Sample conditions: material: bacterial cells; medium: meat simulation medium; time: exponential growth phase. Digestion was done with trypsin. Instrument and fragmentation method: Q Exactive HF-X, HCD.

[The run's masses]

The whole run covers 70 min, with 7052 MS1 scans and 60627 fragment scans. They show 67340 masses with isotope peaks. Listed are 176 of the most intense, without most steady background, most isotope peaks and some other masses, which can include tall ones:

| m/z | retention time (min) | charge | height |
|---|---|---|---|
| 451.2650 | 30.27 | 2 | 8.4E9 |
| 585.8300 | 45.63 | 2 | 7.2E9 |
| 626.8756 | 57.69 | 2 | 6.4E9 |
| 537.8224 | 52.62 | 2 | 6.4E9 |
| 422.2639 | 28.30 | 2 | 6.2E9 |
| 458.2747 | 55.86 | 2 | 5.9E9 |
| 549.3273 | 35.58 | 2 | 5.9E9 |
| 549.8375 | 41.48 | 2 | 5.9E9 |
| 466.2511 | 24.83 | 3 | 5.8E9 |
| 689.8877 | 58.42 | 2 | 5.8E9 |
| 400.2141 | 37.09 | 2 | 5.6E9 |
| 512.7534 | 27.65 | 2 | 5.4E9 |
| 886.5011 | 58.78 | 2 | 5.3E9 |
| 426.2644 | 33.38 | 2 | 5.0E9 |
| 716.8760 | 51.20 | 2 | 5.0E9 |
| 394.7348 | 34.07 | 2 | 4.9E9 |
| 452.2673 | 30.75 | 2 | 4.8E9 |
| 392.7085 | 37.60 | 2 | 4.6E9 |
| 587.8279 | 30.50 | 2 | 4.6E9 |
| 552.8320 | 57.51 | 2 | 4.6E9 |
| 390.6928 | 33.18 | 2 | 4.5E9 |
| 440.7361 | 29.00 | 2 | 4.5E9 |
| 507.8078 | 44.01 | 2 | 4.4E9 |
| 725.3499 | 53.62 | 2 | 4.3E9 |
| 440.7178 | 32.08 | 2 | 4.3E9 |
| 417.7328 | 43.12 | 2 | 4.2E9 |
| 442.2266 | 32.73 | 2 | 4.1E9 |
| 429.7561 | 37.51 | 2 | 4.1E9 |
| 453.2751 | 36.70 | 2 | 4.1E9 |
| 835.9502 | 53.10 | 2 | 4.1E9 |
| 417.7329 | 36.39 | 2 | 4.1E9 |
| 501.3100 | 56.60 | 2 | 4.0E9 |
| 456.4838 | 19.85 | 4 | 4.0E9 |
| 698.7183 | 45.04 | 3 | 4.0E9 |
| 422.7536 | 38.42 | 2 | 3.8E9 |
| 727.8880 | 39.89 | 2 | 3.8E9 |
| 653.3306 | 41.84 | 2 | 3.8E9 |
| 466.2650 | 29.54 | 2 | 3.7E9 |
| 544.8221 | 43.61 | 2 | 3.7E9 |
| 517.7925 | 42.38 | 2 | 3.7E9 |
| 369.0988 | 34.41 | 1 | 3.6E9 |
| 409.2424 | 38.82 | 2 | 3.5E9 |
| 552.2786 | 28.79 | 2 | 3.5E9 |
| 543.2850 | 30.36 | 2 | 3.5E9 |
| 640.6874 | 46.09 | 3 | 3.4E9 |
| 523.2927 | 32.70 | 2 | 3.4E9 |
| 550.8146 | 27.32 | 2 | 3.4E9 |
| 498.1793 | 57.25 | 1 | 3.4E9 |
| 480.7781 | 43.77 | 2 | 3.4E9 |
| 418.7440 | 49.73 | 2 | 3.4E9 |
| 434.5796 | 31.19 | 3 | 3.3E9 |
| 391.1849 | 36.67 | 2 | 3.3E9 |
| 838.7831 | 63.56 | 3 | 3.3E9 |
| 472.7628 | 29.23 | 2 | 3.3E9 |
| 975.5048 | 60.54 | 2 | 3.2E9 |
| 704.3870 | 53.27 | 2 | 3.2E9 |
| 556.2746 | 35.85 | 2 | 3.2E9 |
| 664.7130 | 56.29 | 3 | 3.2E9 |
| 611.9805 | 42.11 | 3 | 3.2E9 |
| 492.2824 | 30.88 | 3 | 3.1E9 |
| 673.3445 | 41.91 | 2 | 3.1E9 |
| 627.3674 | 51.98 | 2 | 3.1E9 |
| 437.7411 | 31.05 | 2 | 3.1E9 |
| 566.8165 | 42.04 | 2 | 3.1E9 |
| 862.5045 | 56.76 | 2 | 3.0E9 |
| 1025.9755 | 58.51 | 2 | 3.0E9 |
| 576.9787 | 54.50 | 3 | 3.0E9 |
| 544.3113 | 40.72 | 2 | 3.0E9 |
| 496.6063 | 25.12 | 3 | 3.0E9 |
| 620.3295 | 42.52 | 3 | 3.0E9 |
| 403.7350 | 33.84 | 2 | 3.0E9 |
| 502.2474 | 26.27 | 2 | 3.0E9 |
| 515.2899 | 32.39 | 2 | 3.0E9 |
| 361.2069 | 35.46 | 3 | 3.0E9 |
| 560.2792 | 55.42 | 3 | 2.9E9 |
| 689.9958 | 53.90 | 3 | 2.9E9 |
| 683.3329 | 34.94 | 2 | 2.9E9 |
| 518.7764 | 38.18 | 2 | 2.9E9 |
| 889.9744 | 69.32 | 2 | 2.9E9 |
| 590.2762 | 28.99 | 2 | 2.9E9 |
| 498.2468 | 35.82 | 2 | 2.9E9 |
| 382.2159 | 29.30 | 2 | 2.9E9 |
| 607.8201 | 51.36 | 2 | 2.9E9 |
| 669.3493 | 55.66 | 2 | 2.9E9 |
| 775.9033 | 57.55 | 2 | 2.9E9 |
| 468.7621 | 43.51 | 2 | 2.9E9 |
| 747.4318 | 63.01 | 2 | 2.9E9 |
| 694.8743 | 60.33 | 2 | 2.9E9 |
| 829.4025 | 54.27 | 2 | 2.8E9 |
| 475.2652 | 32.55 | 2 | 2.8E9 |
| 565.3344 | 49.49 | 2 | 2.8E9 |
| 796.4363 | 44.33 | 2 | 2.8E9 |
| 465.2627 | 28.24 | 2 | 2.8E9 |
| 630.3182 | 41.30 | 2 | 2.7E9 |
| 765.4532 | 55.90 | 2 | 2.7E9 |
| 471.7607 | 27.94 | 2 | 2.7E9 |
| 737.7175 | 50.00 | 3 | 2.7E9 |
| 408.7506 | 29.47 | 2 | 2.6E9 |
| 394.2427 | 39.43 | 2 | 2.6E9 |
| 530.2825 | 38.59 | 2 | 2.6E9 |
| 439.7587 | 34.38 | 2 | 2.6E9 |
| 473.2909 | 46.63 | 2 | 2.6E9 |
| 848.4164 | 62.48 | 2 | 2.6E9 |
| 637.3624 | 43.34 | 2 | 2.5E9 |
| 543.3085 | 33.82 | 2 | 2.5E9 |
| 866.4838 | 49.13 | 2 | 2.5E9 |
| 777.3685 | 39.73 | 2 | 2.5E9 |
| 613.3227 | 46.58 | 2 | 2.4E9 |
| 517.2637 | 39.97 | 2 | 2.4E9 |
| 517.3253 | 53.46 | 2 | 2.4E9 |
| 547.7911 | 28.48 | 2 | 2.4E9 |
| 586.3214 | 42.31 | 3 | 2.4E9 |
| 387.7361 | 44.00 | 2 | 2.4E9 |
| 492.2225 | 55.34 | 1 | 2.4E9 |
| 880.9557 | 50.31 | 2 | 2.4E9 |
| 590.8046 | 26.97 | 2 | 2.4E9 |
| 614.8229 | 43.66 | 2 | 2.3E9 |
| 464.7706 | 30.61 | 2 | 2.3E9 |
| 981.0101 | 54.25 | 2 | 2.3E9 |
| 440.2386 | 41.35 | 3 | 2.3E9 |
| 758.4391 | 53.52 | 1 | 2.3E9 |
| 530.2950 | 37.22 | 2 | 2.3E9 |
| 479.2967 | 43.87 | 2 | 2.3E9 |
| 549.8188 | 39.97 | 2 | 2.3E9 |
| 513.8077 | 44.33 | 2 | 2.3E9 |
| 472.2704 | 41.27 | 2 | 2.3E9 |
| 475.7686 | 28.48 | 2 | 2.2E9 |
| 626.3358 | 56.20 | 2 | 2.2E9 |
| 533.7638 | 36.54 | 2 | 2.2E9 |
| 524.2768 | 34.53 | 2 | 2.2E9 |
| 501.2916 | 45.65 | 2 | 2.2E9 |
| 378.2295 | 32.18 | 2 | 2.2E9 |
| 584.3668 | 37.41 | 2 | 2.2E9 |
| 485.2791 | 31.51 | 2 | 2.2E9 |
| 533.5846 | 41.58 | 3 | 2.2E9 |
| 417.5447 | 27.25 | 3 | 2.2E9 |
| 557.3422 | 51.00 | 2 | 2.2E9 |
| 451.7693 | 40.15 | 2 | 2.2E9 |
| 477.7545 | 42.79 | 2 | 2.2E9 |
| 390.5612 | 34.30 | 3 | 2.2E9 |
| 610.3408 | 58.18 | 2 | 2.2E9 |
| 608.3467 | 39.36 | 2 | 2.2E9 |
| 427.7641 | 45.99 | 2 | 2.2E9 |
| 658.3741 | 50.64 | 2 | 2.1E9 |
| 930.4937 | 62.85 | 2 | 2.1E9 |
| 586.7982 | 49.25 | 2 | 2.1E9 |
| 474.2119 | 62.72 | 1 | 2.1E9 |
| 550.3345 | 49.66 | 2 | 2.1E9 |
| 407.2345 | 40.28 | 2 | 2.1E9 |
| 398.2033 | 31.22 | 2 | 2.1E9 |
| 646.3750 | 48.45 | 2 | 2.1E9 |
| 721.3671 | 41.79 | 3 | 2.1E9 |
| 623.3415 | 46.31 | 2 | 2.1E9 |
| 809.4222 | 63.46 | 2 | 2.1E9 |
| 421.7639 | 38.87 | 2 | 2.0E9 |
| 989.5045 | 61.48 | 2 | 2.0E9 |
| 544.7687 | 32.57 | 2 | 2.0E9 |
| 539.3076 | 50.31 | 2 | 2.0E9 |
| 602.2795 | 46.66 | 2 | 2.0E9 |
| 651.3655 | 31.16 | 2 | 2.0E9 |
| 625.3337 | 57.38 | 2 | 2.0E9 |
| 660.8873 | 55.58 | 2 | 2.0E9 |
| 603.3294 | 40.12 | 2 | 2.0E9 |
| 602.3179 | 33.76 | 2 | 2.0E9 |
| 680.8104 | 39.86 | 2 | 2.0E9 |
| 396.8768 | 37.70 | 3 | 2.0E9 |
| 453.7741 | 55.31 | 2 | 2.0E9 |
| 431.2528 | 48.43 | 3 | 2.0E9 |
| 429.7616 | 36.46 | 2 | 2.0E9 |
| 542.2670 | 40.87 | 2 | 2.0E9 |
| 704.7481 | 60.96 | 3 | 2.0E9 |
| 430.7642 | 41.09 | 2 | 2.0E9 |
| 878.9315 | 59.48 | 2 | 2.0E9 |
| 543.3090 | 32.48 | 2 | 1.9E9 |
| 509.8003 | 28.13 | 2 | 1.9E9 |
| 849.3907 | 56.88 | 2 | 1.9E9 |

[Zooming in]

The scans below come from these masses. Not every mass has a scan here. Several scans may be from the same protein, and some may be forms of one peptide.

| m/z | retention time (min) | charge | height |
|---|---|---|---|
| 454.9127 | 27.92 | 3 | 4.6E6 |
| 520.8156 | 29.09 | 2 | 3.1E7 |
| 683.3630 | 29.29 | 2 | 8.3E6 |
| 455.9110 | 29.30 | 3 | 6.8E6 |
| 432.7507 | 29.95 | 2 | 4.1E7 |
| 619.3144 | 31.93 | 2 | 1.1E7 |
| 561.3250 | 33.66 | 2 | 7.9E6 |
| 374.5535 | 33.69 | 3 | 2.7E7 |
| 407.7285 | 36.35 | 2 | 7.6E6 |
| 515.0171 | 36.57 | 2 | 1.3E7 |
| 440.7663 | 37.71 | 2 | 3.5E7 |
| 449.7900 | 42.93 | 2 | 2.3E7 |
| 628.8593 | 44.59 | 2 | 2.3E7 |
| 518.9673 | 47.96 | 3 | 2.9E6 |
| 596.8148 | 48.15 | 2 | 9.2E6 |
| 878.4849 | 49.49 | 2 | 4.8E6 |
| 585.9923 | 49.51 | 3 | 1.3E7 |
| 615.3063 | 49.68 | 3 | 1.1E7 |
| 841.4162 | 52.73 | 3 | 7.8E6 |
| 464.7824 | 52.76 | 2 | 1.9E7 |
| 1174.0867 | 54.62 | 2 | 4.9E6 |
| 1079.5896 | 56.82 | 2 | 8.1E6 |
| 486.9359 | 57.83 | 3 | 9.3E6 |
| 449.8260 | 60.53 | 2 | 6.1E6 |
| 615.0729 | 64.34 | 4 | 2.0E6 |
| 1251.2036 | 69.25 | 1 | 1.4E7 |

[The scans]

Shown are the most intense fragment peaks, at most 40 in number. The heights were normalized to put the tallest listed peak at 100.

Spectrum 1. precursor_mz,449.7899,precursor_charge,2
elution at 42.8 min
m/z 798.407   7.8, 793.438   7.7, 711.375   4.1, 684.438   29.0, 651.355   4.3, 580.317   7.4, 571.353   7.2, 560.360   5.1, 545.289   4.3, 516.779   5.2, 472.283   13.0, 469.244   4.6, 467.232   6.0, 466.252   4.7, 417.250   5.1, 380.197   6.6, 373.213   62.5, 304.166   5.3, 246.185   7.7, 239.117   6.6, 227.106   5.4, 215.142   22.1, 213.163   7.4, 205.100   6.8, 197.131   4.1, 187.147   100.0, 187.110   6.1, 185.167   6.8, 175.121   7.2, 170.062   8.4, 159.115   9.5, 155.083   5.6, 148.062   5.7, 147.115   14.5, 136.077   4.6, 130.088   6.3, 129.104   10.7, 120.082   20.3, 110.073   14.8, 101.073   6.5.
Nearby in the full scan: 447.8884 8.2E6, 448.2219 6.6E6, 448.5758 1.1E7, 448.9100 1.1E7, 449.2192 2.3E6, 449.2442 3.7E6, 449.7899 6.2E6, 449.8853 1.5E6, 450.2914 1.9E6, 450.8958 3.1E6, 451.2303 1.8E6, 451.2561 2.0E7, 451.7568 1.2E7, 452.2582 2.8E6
Annotation: y1 +K at 147.115; y3 +PE at 373.213; y4 +V at 472.283; y5 +V at 571.353; y6 +L at 684.438; b2 +TI at 215.142; y1-18 at 129.104; y1-17 at 130.088; b2-18 at 197.131; a2 at 187.147; LV-28 internal at 185.167; LV internal at 213.163; PE internal at 227.106
Best hit: TILVVPEK
Chance of being right: 99%

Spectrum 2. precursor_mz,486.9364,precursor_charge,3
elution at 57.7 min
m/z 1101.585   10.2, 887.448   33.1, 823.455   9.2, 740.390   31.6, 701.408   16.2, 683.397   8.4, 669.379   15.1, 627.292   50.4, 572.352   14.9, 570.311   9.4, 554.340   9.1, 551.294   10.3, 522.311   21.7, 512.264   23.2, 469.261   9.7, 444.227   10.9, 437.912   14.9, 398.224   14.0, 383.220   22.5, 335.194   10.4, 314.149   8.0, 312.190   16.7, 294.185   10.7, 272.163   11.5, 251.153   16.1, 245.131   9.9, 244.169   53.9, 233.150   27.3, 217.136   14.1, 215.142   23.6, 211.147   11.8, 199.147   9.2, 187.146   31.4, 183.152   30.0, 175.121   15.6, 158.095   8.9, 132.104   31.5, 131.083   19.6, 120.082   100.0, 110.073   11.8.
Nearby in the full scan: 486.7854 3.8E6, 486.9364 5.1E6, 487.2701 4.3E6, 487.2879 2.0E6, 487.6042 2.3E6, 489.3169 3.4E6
Annotation: y1 +R at 175.121; y3 +AH at 383.220; y4 +E at 512.264; y5 +D at 627.292; y5(2+) at 314.149; y7 +FL at 887.448; y7(2+) at 444.227; y9 +TI at 1101.585; y9(2+) at 551.294; y11(3+) +PI at 437.912; b2 +FP at 245.131; b5 +ITI at 572.352; y1-17 at 158.095; b5-18 at 554.340; b6-18 at 701.408; a2 at 217.136; PI-28 internal at 183.152; IT-28 internal at 187.146; PI internal at 211.147; IT internal at 215.142; immonium H at 110.073; immonium F at 120.082
Best hit: FPITIFLDEAHR
Chance of being right: 99%

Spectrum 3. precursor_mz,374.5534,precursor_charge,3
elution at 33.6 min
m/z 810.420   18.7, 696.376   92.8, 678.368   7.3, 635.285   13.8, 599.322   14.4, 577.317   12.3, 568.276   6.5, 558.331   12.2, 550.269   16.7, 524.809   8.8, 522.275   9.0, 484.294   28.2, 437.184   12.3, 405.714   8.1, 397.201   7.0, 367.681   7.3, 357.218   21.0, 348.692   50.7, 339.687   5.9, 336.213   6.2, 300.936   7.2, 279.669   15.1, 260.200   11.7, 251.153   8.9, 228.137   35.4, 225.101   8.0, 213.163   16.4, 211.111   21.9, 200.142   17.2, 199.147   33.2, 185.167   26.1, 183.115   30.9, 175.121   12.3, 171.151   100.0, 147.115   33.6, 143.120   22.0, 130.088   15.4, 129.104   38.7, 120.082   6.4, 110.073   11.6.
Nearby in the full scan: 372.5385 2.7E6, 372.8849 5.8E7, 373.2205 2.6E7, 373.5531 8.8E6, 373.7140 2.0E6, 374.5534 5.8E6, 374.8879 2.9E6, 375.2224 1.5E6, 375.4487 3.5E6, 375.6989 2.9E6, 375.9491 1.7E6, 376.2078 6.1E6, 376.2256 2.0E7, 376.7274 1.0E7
Annotation: y1 +K at 147.115; y2 +L at 260.200; y4 +SH at 484.294; y5 +D at 599.322; y6 +P at 696.376; y6(2+) at 348.692; y7 +N at 810.420; y7(2+) at 405.714; b2 +VV at 199.147; y1-18 at 129.104; y1-17 at 130.088; y6-18 at 678.368; y6-18(2+) at 339.687; y7-17(2+) at 397.201; a2 at 171.151; VL-28 internal at 185.167; LN-28 internal at 200.142; VL internal at 213.163; SH internal at 225.101; LN internal at 228.137; HL internal at 251.153; PDSH internal at 437.184; PDSHL internal at 550.269; immonium H at 110.073
Best hit: VVLNPDSHLK
Chance of being right: 99%

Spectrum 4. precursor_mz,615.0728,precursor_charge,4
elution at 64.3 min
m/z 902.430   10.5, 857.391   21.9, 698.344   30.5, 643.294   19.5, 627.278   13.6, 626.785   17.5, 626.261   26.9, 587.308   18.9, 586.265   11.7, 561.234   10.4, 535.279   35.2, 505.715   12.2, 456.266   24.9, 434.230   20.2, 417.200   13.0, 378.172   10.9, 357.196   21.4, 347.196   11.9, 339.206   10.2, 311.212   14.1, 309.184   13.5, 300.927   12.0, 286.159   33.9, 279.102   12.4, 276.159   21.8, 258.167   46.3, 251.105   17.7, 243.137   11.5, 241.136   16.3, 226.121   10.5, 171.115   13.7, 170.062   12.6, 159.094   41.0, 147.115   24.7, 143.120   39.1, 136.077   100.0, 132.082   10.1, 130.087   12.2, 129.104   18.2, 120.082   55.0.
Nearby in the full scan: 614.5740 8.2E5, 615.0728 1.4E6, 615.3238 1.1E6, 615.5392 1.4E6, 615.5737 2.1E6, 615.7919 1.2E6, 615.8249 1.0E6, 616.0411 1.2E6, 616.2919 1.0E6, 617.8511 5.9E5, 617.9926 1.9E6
Annotation: none made
Best hit: no confident match

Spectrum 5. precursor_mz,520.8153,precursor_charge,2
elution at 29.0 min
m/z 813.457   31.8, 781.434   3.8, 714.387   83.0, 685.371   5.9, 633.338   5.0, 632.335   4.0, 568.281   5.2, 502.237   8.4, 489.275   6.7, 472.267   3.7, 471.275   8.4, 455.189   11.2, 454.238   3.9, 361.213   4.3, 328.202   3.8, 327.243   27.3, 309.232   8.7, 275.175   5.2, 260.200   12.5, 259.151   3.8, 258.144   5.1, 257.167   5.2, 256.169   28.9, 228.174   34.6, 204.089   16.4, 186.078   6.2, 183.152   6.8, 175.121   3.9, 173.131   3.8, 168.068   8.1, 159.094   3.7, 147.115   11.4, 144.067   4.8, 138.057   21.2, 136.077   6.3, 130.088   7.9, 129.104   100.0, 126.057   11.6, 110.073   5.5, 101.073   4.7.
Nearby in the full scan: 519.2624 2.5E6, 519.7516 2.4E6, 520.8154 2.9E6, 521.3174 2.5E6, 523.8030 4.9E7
Annotation: y1 +K at 147.115; y2 +L at 260.200; y4 +ND at 489.275; y6 +PQ at 714.387; y7 +V at 813.457; b2 +VK at 228.174; b3 +V at 327.243; b7 at 781.434; y1-18 at 129.104; y1-17 at 130.088; b3-18 at 309.232; PQNDL internal at 568.281; immonium Q at 101.073
Best hit: VKVPQNDLK
Chance of being right: 99%

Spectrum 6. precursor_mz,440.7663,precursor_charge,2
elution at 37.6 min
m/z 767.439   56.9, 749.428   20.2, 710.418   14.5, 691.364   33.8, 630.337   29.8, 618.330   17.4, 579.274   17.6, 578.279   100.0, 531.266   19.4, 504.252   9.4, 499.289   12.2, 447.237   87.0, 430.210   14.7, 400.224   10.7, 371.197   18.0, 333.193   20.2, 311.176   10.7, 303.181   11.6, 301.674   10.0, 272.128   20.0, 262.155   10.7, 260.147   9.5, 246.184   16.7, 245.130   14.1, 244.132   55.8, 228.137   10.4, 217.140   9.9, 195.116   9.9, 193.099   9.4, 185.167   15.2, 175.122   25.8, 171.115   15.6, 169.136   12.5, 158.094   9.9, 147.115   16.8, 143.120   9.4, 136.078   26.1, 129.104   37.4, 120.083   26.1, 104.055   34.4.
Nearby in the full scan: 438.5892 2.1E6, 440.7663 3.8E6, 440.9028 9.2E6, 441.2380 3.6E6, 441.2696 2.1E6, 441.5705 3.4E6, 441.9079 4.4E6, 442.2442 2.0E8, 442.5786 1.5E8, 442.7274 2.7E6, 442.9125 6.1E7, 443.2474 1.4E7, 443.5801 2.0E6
Annotation: y1 +K at 147.115; y2 +V at 246.184; y6 at 710.418; y7 +G at 767.439; b2 +IG at 171.115; y1-18 at 129.104; y7-18 at 749.428; b5-18 at 504.252; a2 at 143.120; immonium Y at 136.078
Best hit: IGTSYIVK
Chance of being right: 99%

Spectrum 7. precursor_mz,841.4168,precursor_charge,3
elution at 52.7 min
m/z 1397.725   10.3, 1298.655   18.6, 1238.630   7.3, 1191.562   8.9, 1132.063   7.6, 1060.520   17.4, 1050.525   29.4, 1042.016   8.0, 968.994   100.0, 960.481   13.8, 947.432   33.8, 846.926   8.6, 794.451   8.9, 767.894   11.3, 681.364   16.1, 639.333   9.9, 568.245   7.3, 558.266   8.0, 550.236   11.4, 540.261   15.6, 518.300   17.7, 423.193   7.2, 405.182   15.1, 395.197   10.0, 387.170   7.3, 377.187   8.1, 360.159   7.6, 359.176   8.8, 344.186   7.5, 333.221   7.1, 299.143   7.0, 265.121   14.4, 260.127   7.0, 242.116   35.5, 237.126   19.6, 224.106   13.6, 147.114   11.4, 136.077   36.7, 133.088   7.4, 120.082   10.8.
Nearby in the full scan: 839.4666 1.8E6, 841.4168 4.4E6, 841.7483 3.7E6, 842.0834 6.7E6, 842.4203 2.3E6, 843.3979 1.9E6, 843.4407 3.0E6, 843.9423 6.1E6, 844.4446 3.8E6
Annotation: y1 +K at 147.114; y3 +SV at 333.221; y5 +GQ at 518.300; y6 +Y at 681.364; y7 +L at 794.451; y11 at 1298.655; y12 +V at 1397.725; y13(2+) +H at 767.894; y15(2+) +SA at 846.926; y17(2+) +PF at 968.994; y18(2+) +Y at 1050.525; y19(2+) +Y at 1132.063; b3 +GTT at 260.127; b4 +Y at 423.193; y17-17(2+) at 960.481; y18-17(2+) at 1042.016; b3-18 at 242.116; b4-18 at 405.182; b5-18 at 568.245; a4 at 395.197; TY-28 internal at 237.126; TY internal at 265.121; PFSAH internal at 540.261; PFSAHV internal at 639.333; immonium F at 120.082; immonium Y at 136.077
Best hit: GTTYYPFSAHVNENFLYGQSVK
Chance of being right: 99%

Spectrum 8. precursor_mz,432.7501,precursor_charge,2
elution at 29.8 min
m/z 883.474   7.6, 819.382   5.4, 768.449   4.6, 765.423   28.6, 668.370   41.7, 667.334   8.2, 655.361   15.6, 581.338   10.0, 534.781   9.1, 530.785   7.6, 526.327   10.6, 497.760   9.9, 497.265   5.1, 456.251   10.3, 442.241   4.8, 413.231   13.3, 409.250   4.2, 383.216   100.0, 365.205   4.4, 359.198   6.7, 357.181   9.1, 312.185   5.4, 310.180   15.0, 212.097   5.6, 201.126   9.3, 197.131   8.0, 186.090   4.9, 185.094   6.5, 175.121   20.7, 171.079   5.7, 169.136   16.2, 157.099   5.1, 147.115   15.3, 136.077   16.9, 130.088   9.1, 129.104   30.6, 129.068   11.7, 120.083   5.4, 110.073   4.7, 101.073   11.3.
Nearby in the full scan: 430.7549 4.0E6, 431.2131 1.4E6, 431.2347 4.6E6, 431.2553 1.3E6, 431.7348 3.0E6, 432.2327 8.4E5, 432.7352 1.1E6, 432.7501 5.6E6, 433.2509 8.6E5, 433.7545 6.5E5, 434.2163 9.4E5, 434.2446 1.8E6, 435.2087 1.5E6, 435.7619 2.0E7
Annotation: y1 +K at 147.115; y2 +Y at 310.180; y3 +V at 409.250; y5 +TA at 581.338; y6 +S at 668.370; y7 +P at 765.423; y7(2+) at 383.216; b2 +VP at 197.131; b5 +STA at 456.251; y1-18 at 129.104; y1-17 at 130.088; a2 at 169.136; PS-28 internal at 157.099; PS internal at 185.094; PSTA internal at 357.181; STAV internal at 359.198; immonium Y at 136.077
Best hit: VPSTAVYK
Chance of being right: 99%

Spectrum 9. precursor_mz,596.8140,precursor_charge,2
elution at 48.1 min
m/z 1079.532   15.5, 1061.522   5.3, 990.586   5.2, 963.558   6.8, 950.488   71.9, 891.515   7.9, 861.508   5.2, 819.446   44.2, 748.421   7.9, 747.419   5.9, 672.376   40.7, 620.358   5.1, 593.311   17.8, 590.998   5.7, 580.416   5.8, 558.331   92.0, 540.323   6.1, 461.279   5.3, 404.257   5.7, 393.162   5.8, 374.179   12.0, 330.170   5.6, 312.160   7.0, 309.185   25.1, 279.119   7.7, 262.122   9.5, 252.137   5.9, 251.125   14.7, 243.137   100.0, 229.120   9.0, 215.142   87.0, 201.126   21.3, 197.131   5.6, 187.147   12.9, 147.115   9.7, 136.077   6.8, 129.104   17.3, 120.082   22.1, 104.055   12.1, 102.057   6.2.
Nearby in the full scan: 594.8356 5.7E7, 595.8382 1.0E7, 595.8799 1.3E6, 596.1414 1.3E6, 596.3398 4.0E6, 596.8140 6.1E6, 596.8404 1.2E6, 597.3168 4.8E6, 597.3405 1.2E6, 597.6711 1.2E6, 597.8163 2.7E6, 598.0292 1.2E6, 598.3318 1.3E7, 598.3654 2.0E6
Annotation: y1 +K at 147.115; y4 +GSI at 404.257; y5 +G at 461.279; y6 +P at 558.331; y7 +N at 672.376; y8 +F at 819.446; y9 +M at 950.488; y10 +E at 1079.532; b2 +LE at 243.137; b3 +M at 374.179; y1-18 at 129.104; y6-18 at 540.323; y10-18 at 1061.522; a2 at 215.142; SI internal at 201.126; MF-28 internal at 251.125; FN internal at 262.122; MF internal at 279.119; MFN internal at 393.162; immonium E at 102.057; immonium M at 104.055; immonium F at 120.082
Best hit: LEMFNPGGSIK
Chance of being right: 99%

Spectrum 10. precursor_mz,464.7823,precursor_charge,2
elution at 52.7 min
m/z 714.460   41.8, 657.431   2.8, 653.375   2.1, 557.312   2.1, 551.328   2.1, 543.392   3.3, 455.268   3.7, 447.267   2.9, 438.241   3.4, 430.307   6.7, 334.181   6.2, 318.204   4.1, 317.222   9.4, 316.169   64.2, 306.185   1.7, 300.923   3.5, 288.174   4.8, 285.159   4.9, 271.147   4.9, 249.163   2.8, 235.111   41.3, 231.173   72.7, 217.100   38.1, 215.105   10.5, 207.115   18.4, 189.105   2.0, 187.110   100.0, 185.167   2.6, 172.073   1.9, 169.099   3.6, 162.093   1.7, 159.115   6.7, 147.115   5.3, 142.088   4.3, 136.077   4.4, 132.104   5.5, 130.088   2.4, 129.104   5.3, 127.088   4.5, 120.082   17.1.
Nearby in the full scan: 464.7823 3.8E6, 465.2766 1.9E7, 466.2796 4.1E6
Annotation: y1 +K at 147.115; y3 +GI at 317.222; y4 +L at 430.307; y5 +I at 543.392; y6 +N at 657.431; y7 +G at 714.460; b2 +DV at 215.105; y1-18 at 129.104; y1-17 at 130.088; a2 at 187.110; GNI internal at 285.159
Best hit: DVGNILGIK
Chance of being right: 99%

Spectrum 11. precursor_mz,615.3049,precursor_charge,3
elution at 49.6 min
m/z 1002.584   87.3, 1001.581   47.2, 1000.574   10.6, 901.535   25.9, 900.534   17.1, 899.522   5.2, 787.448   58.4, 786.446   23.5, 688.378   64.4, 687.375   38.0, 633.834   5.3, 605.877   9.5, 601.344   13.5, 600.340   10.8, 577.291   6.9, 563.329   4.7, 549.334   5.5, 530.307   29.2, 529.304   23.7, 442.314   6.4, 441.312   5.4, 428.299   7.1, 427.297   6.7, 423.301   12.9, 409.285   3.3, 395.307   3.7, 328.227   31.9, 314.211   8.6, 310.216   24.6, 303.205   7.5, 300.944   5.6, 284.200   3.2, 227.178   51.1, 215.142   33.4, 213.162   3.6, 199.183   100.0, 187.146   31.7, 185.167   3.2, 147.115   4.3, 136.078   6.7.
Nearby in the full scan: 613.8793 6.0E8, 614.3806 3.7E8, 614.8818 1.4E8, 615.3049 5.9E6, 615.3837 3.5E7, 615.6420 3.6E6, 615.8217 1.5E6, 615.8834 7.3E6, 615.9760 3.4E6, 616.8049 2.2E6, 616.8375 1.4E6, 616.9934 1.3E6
Annotation: y10(2+) at 577.291; y11(2+) +L at 633.834; immonium Y at 136.078
Best hit: ADYDLLGQEIDHEAVR
Chance of being right: 60%

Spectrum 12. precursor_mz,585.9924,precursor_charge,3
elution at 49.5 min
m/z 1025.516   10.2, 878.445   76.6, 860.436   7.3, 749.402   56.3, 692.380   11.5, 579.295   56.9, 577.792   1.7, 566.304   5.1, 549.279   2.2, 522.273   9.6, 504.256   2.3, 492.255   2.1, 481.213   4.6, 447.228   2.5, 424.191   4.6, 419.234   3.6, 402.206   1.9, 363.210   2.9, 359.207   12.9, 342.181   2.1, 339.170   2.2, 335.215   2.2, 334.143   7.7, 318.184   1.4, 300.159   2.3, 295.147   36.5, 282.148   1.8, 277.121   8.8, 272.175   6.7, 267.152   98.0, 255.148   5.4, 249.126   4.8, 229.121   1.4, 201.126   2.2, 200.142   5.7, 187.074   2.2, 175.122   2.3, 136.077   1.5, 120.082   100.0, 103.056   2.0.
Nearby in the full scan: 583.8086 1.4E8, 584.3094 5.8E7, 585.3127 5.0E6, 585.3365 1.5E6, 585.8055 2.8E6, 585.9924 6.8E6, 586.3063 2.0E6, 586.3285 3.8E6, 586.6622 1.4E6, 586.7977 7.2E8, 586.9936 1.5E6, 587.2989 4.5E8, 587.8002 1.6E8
Annotation: b3-17 at 282.148; a2 at 200.142; immonium Y at 136.077
Best hit: NIADYHNLSVGQAILK
Chance of being right: 60%

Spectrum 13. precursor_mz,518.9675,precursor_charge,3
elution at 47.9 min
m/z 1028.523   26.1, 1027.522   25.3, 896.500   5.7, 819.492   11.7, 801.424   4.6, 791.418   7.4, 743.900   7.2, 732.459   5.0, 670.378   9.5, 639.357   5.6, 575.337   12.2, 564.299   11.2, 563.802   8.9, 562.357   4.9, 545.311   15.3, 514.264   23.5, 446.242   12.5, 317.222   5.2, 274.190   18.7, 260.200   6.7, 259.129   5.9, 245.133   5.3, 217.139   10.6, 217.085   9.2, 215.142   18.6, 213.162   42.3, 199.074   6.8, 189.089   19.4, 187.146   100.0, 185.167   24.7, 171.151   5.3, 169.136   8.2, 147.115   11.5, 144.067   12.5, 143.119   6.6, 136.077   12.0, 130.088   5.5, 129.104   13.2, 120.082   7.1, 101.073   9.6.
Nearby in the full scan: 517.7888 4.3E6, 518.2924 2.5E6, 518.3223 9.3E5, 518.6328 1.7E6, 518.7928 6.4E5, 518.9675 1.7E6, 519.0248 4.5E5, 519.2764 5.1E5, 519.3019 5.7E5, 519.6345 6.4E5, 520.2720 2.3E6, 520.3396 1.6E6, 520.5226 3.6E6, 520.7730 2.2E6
Annotation: y1 +K at 147.115; y6 at 801.424; y8 +PE at 1027.522; y8(2+) at 514.264; y9(2+) +V at 563.802; b2 +TI at 215.142; y1-18 at 129.104; y1-17 at 130.088; y2-17 at 259.129; a2 at 187.146; LV-28 internal at 185.167; LV internal at 213.162; immonium F at 120.082; immonium Y at 136.077; y9(2+)+i at 564.299; y8+i at 1028.523
Best hit: TILVVPEKFSYEK isolated at M+2
Chance of being right: 99%

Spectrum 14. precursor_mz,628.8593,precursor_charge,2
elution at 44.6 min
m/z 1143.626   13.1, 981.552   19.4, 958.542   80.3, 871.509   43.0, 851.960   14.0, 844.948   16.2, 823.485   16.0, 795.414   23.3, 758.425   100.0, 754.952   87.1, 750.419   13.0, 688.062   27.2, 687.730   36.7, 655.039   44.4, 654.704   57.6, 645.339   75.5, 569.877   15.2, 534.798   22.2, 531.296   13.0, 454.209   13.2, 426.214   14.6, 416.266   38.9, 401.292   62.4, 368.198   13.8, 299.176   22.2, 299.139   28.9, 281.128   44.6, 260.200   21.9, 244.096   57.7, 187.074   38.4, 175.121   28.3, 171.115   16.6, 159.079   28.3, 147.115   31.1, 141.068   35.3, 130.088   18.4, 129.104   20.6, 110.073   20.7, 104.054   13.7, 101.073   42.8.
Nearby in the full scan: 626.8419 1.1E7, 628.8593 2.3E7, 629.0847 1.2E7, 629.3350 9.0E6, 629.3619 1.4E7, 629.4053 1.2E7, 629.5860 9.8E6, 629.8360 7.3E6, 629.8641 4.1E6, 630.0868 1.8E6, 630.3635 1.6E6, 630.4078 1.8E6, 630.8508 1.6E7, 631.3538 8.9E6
Annotation: y1 +R at 175.121; y4 +GIA at 416.266; y5 +D at 531.296; y6 +N at 645.339; y7 +I at 758.425; y8 +L at 871.509; y9 +S at 958.542; y11 +GQ at 1143.626; b2 +LG at 171.115; b3 +Q at 299.176; y10-18(2+) at 534.798; b4-18 at 368.198; immonium Q at 101.073
Best hit: LGQSLINDGIAR
Chance of being right: 99%

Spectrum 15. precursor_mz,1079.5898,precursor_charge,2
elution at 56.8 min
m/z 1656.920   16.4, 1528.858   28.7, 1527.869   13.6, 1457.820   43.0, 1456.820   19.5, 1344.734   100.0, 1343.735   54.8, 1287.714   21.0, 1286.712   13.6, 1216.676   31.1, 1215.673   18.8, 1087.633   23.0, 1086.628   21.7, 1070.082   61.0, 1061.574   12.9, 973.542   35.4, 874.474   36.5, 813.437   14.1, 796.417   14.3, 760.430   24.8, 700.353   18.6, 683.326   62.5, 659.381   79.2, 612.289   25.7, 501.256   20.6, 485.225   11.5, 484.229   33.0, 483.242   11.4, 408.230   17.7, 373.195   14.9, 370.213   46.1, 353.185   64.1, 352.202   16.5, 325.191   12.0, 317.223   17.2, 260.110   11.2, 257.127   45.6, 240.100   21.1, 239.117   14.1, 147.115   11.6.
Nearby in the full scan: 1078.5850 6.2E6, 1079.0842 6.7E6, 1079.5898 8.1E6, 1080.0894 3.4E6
Annotation: y1 +K at 147.115; y3 +GI at 317.223; y7 at 659.381; y8 +T at 760.430; y9 +N at 874.474; y10 +V at 973.542; y11 +I at 1086.628; y12 +E at 1215.673; y13 +A at 1286.712; y14 +G at 1343.735; y15 +L at 1456.820; y16 +A at 1527.869; b2 +QQ at 257.127; b3 +L at 370.213; b4 +M at 501.256; b6 +QA at 700.353; b7 +L at 813.437; b2-18 at 239.117; b2-17 at 240.100; b3-18 at 352.202; b3-17 at 353.185; b4-18 at 483.242; b4-17 at 484.229; b5-17 at 612.289; b6-17 at 683.326; b7-17 at 796.417; parent-17(2+) at 1070.082; MQ internal at 260.110; QLM internal at 373.195; y11+i at 1087.633; y12+i at 1216.676; y13+i at 1287.714; y14+i at 1344.734; y15+i at 1457.820
Best hit: QQLMQALGAEIVNTPSSAGIK isolated at M+2
Chance of being right: 99%

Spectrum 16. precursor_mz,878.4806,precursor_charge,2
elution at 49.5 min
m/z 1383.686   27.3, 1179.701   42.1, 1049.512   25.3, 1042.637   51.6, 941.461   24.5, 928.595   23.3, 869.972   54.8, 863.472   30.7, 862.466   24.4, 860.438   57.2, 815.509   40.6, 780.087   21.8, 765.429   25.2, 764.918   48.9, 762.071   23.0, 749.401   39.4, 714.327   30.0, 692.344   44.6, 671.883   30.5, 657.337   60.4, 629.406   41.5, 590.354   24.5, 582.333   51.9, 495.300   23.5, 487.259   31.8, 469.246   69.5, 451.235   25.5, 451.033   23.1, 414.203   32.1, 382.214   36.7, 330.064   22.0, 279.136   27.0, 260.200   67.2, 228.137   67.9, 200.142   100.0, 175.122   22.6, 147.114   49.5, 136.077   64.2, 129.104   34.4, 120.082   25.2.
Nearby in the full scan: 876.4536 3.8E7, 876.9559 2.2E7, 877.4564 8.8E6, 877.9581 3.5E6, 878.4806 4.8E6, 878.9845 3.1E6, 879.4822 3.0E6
Annotation: y1 +K at 147.114; y2 +L at 260.200; y6 at 629.406; y8 +SV at 815.509; y9 +L at 928.595; y10 +N at 1042.637; y11 +H at 1179.701; y11(2+) at 590.354; y12(2+) +Y at 671.883; y14(2+) +AD at 764.918; b2 +NI at 228.137; b4 +AD at 414.203; b6 +YH at 714.327; b8 +NL at 941.461; b13 at 1383.686; b13(2+) at 692.344; y1-18 at 129.104; a2 at 200.142; parent-17(2+) at 869.972; immonium Y at 136.077
Best hit: NIADYHNLSVGQAILK
Chance of being right: 99%

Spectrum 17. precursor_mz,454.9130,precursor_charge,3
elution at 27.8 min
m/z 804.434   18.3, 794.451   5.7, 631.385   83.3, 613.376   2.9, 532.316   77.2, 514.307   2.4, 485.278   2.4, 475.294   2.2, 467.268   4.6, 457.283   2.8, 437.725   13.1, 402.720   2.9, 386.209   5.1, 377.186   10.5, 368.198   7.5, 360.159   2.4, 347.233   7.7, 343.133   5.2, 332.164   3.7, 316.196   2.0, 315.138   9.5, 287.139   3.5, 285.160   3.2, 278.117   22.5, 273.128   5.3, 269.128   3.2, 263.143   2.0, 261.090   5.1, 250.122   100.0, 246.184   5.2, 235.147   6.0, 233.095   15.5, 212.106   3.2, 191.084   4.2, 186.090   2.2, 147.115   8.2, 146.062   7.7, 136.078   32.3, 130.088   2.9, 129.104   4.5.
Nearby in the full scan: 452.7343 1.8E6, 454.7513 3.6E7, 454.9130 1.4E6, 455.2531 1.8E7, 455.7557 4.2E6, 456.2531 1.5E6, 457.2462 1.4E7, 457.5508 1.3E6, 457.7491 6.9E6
Annotation: none made
Best hit: no confident match

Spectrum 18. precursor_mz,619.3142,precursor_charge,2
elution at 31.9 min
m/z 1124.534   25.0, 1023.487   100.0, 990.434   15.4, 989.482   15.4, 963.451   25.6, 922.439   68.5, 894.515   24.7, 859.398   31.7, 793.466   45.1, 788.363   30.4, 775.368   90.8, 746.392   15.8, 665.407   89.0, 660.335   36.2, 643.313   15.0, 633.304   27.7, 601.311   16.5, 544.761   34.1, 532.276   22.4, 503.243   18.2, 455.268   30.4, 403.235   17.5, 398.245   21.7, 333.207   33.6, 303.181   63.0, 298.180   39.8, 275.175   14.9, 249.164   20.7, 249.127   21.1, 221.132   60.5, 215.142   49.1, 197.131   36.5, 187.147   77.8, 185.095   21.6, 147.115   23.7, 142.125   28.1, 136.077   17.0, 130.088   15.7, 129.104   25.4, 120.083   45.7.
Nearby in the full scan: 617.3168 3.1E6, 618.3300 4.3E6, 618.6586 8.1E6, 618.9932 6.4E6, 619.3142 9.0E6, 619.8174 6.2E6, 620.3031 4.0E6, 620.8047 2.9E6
Annotation: y1 +K at 147.115; y2 +Q at 275.175; y3 +Q at 403.235; y4 +E at 532.276; y5 +Q at 660.335; y6 +D at 775.368; y7 +F at 922.439; y8 +T at 1023.487; y9 +T at 1124.534; b2 +LT at 215.142; b8 at 963.451; y1-18 at 129.104; y1-17 at 130.088; y5-17 at 643.313; y8-18(2+) at 503.243; b2-18 at 197.131; b3-18 at 298.180; a2 at 187.147; TF-28 internal at 221.132; TF internal at 249.127; immonium F at 120.083
Best hit: LTTFDQEQQK
Chance of being right: 99%
Probable second peptide in the scan: SVRDDSQATTGAPLGPGPK [z=3] - y4 at 398.245; y5 at 455.268; y7 at 665.407; b7 at 788.363; y9 at 793.466; b8 at 859.398; y10 at 894.515

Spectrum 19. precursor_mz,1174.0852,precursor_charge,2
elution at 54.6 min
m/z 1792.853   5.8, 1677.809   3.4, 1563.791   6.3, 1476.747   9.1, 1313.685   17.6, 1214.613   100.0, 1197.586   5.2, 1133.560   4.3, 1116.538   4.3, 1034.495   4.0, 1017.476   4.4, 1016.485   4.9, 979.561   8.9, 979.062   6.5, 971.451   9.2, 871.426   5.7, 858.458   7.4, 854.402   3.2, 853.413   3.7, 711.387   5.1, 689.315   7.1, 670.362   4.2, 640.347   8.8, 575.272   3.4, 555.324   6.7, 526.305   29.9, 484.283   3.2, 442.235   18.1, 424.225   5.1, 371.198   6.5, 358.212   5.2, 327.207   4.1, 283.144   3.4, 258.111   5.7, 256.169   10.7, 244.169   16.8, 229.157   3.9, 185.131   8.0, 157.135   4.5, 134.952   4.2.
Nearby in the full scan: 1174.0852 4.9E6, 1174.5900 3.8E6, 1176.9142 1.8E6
Annotation: y2 +PK at 244.169; y3 +N at 358.212; y5 +PA at 526.305; y6 +N at 640.347; y7 +A at 711.387; y8 +F at 858.458; y11 +PMQ at 1214.613; y12 +V at 1313.685; y13 +Y at 1476.747; y14 +S at 1563.791; y16 +DN at 1792.853; b2 +AL at 185.131; b3 +A at 256.169; b4 +A at 327.207; b5 +D at 442.235; b6 +I at 555.324; b9 +DNS at 871.426; b10 +Y at 1034.495; b11 +V at 1133.560; y11-17 at 1197.586; b5-18 at 424.225; b9-18 at 853.413; b9-17 at 854.402; b10-18 at 1016.485; b11-17 at 1116.538; a2 at 157.135; AAD internal at 258.111; ANP internal at 283.144; LAAD internal at 371.198; PMQFA internal at 575.272; PMQFAN internal at 689.315
Best hit: ALAADIDNSYVPMQFANPANPK
Chance of being right: 99%

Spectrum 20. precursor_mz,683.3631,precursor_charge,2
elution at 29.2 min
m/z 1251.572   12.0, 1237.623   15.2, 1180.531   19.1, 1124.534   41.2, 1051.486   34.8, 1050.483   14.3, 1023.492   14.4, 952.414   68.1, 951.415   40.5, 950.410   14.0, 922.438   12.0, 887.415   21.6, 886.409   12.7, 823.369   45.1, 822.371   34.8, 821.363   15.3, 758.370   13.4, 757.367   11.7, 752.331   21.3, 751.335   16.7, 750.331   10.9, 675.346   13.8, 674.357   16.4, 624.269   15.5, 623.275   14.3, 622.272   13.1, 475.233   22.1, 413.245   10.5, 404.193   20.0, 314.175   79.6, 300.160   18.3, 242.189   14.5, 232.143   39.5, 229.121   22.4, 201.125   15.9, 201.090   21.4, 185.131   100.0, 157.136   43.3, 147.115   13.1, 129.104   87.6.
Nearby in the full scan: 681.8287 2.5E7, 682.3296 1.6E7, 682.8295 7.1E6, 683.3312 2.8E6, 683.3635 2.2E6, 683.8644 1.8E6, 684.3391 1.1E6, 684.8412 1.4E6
Relative to scan 18, this peptide measures about 128.10 Da heavier. Shared peaks include that scan's y1, y7, y8 and y9.
Annotation: y1 +K at 147.115; y7 at 922.438; y8 +T at 1023.492; y9 +T at 1124.534; y10 +L at 1237.623; b2 +KL at 242.189; y1-18 at 129.104; y6-18 at 757.367; parent-18(2+) at 674.357
Best hit: KLTTFDQEQQK
Chance of being right: 90%
Probable second peptide in the scan: IAEVEAQM(+15.99)AGDGR [z=2] - b2 at 185.131; y2 at 232.143; b3 at 314.175; y4 at 404.193; b4 at 413.245; y5 at 475.233; y6 at 622.272; y7 at 750.331; y8 at 821.363; y9 at 950.410

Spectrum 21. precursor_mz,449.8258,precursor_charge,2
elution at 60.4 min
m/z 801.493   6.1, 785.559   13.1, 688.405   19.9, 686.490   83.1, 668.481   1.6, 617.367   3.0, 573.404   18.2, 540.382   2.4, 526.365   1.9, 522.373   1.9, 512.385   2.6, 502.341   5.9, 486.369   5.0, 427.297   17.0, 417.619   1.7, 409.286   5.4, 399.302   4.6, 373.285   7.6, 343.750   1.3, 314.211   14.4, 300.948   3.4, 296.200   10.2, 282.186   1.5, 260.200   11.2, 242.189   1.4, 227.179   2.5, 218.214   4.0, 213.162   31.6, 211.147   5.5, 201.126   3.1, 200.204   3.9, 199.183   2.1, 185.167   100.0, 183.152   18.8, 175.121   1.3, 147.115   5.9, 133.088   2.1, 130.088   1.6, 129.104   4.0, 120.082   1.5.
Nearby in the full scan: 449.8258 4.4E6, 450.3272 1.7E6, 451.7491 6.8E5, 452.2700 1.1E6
Annotation: y1 +K at 147.115; y2 +L at 260.200; y3 +L at 373.285; y4 +L at 486.369; y5 +S at 573.404; y6 +L at 686.490; y6(2+) at 343.750; y7 +V at 785.559; b2 +LV at 213.162; b5 +LSL at 526.365; y1-18 at 129.104; y1-17 at 130.088; y2-18 at 242.189; y6-18 at 668.481; a2 at 185.167; LL-28 internal at 199.183; LS internal at 201.126; LL internal at 227.179; LSL-18 internal at 296.200; LSL internal at 314.211; LSLL internal at 427.297
Best hit: LVLSLLLK
Chance of being right: 99%

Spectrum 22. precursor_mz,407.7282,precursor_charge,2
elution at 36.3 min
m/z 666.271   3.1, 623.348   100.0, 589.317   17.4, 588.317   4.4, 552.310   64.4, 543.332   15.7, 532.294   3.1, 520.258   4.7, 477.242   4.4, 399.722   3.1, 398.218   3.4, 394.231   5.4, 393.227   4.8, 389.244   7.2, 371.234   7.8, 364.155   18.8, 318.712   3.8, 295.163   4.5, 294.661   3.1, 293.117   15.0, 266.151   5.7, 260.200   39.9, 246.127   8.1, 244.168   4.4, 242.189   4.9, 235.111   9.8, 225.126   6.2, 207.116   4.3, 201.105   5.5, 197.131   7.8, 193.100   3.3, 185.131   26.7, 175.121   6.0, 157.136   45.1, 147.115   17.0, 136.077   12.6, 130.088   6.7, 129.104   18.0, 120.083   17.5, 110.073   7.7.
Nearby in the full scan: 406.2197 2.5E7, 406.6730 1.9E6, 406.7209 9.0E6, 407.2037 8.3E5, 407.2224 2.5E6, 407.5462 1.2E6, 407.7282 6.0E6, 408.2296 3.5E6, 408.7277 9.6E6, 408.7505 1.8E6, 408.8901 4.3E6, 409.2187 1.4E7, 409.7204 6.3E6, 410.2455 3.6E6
Annotation: none made
Best hit: no reliable match

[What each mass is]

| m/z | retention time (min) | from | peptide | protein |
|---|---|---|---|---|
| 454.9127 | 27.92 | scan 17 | not assigned | - |
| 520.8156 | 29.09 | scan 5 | VKVPQNDLK | Biotin/lipoyl-binding protein (A0AB35FYM3) |
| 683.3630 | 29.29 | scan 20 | KLTTFDQEQQK | ATP-binding protein (A0AB35FZL9) |
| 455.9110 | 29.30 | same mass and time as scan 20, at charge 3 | KLTTFDQEQQK | ATP-binding protein (A0AB35FZL9) |
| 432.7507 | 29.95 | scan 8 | VPSTAVYK | Biotin/lipoyl-binding protein (A0AB35FYM3) |
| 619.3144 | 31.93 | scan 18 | LTTFDQEQQK | ATP-binding protein (A0AB35FZL9) |
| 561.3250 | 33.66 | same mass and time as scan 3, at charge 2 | VVLNPDSHLK | Biotin/lipoyl-binding protein (A0AB35FYM3) |
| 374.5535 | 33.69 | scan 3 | VVLNPDSHLK | Biotin/lipoyl-binding protein (A0AB35FYM3) |
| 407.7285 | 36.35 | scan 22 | not assigned | - |
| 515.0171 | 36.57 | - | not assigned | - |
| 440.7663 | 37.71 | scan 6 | IGTSYIVK | Biotin/lipoyl-binding protein (A0AB35FYM3) |
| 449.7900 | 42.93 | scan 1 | TILVVPEK | Cysteine synthase family protein (A0ABS7V0S6) |
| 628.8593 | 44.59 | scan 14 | LGQSLINDGIAR | Cysteine synthase family protein (A0ABS7V0S6) |
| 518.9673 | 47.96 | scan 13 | TILVVPEKFSYEK isolated at M+2 | Cysteine synthase family protein (A0ABS7V0S6) |
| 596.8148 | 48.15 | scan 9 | LEMFNPGGSIK | Cysteine synthase family protein (A0ABS7V0S6) |
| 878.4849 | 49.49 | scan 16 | NIADYHNLSVGQAILK | ATP-binding protein (A0AB35FZL9) |
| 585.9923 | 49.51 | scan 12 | NIADYHNLSVGQAILK (uncertain) | ATP-binding protein (A0AB35FZL9), if the peptide is right |
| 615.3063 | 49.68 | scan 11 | ADYDLLGQEIDHEAVR (uncertain) | ATP-binding protein (A0AB35FZL9), if the peptide is right |
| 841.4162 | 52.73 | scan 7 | GTTYYPFSAHVNENFLYGQSVK | Biotin/lipoyl-binding protein (A0AB35FYM3) |
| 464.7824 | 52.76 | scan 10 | DVGNILGIK | ATP-binding protein (A0AB35FZL9) |
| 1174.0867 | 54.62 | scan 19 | ALAADIDNSYVPMQFANPANPK | Cysteine synthase family protein (A0ABS7V0S6) |
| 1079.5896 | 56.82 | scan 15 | QQLMQALGAEIVNTPSSAGIK isolated at M+2 | Cysteine synthase family protein (A0ABS7V0S6) |
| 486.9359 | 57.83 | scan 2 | FPITIFLDEAHR | ATP-binding protein (A0AB35FZL9) |
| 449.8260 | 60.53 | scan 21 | LVLSLLLK | ATP-binding protein (A0AB35FZL9) |
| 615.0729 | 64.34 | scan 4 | not assigned | - |
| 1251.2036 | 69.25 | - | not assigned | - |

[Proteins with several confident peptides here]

- Scans 1, 9, 13, 14, 15 and 19: 6 peptides of Cysteine synthase family protein (KIJ07_00790, A0ABS7V0S6). These scans cover residues 32-42, 45-56, 88-121 and 129-150 of its 304 residues.
- Scans 2, 10, 16, 18, 20 and 21: 6 peptides of ATP-binding protein (KII88_04700, A0AB35FZL9). These scans cover residues 95-103, 137-147, 263-270, 283-294 and 362-377 of its 404 residues. Scans 11 and 12 may belong here too.
- Scans 3, 5, 6, 7 and 8: 5 peptides of Biotin/lipoyl-binding protein (KII88_04100, A0AB35FYM3). These scans cover residues 256-294, 315-322 and 331-340 of its 347 residues.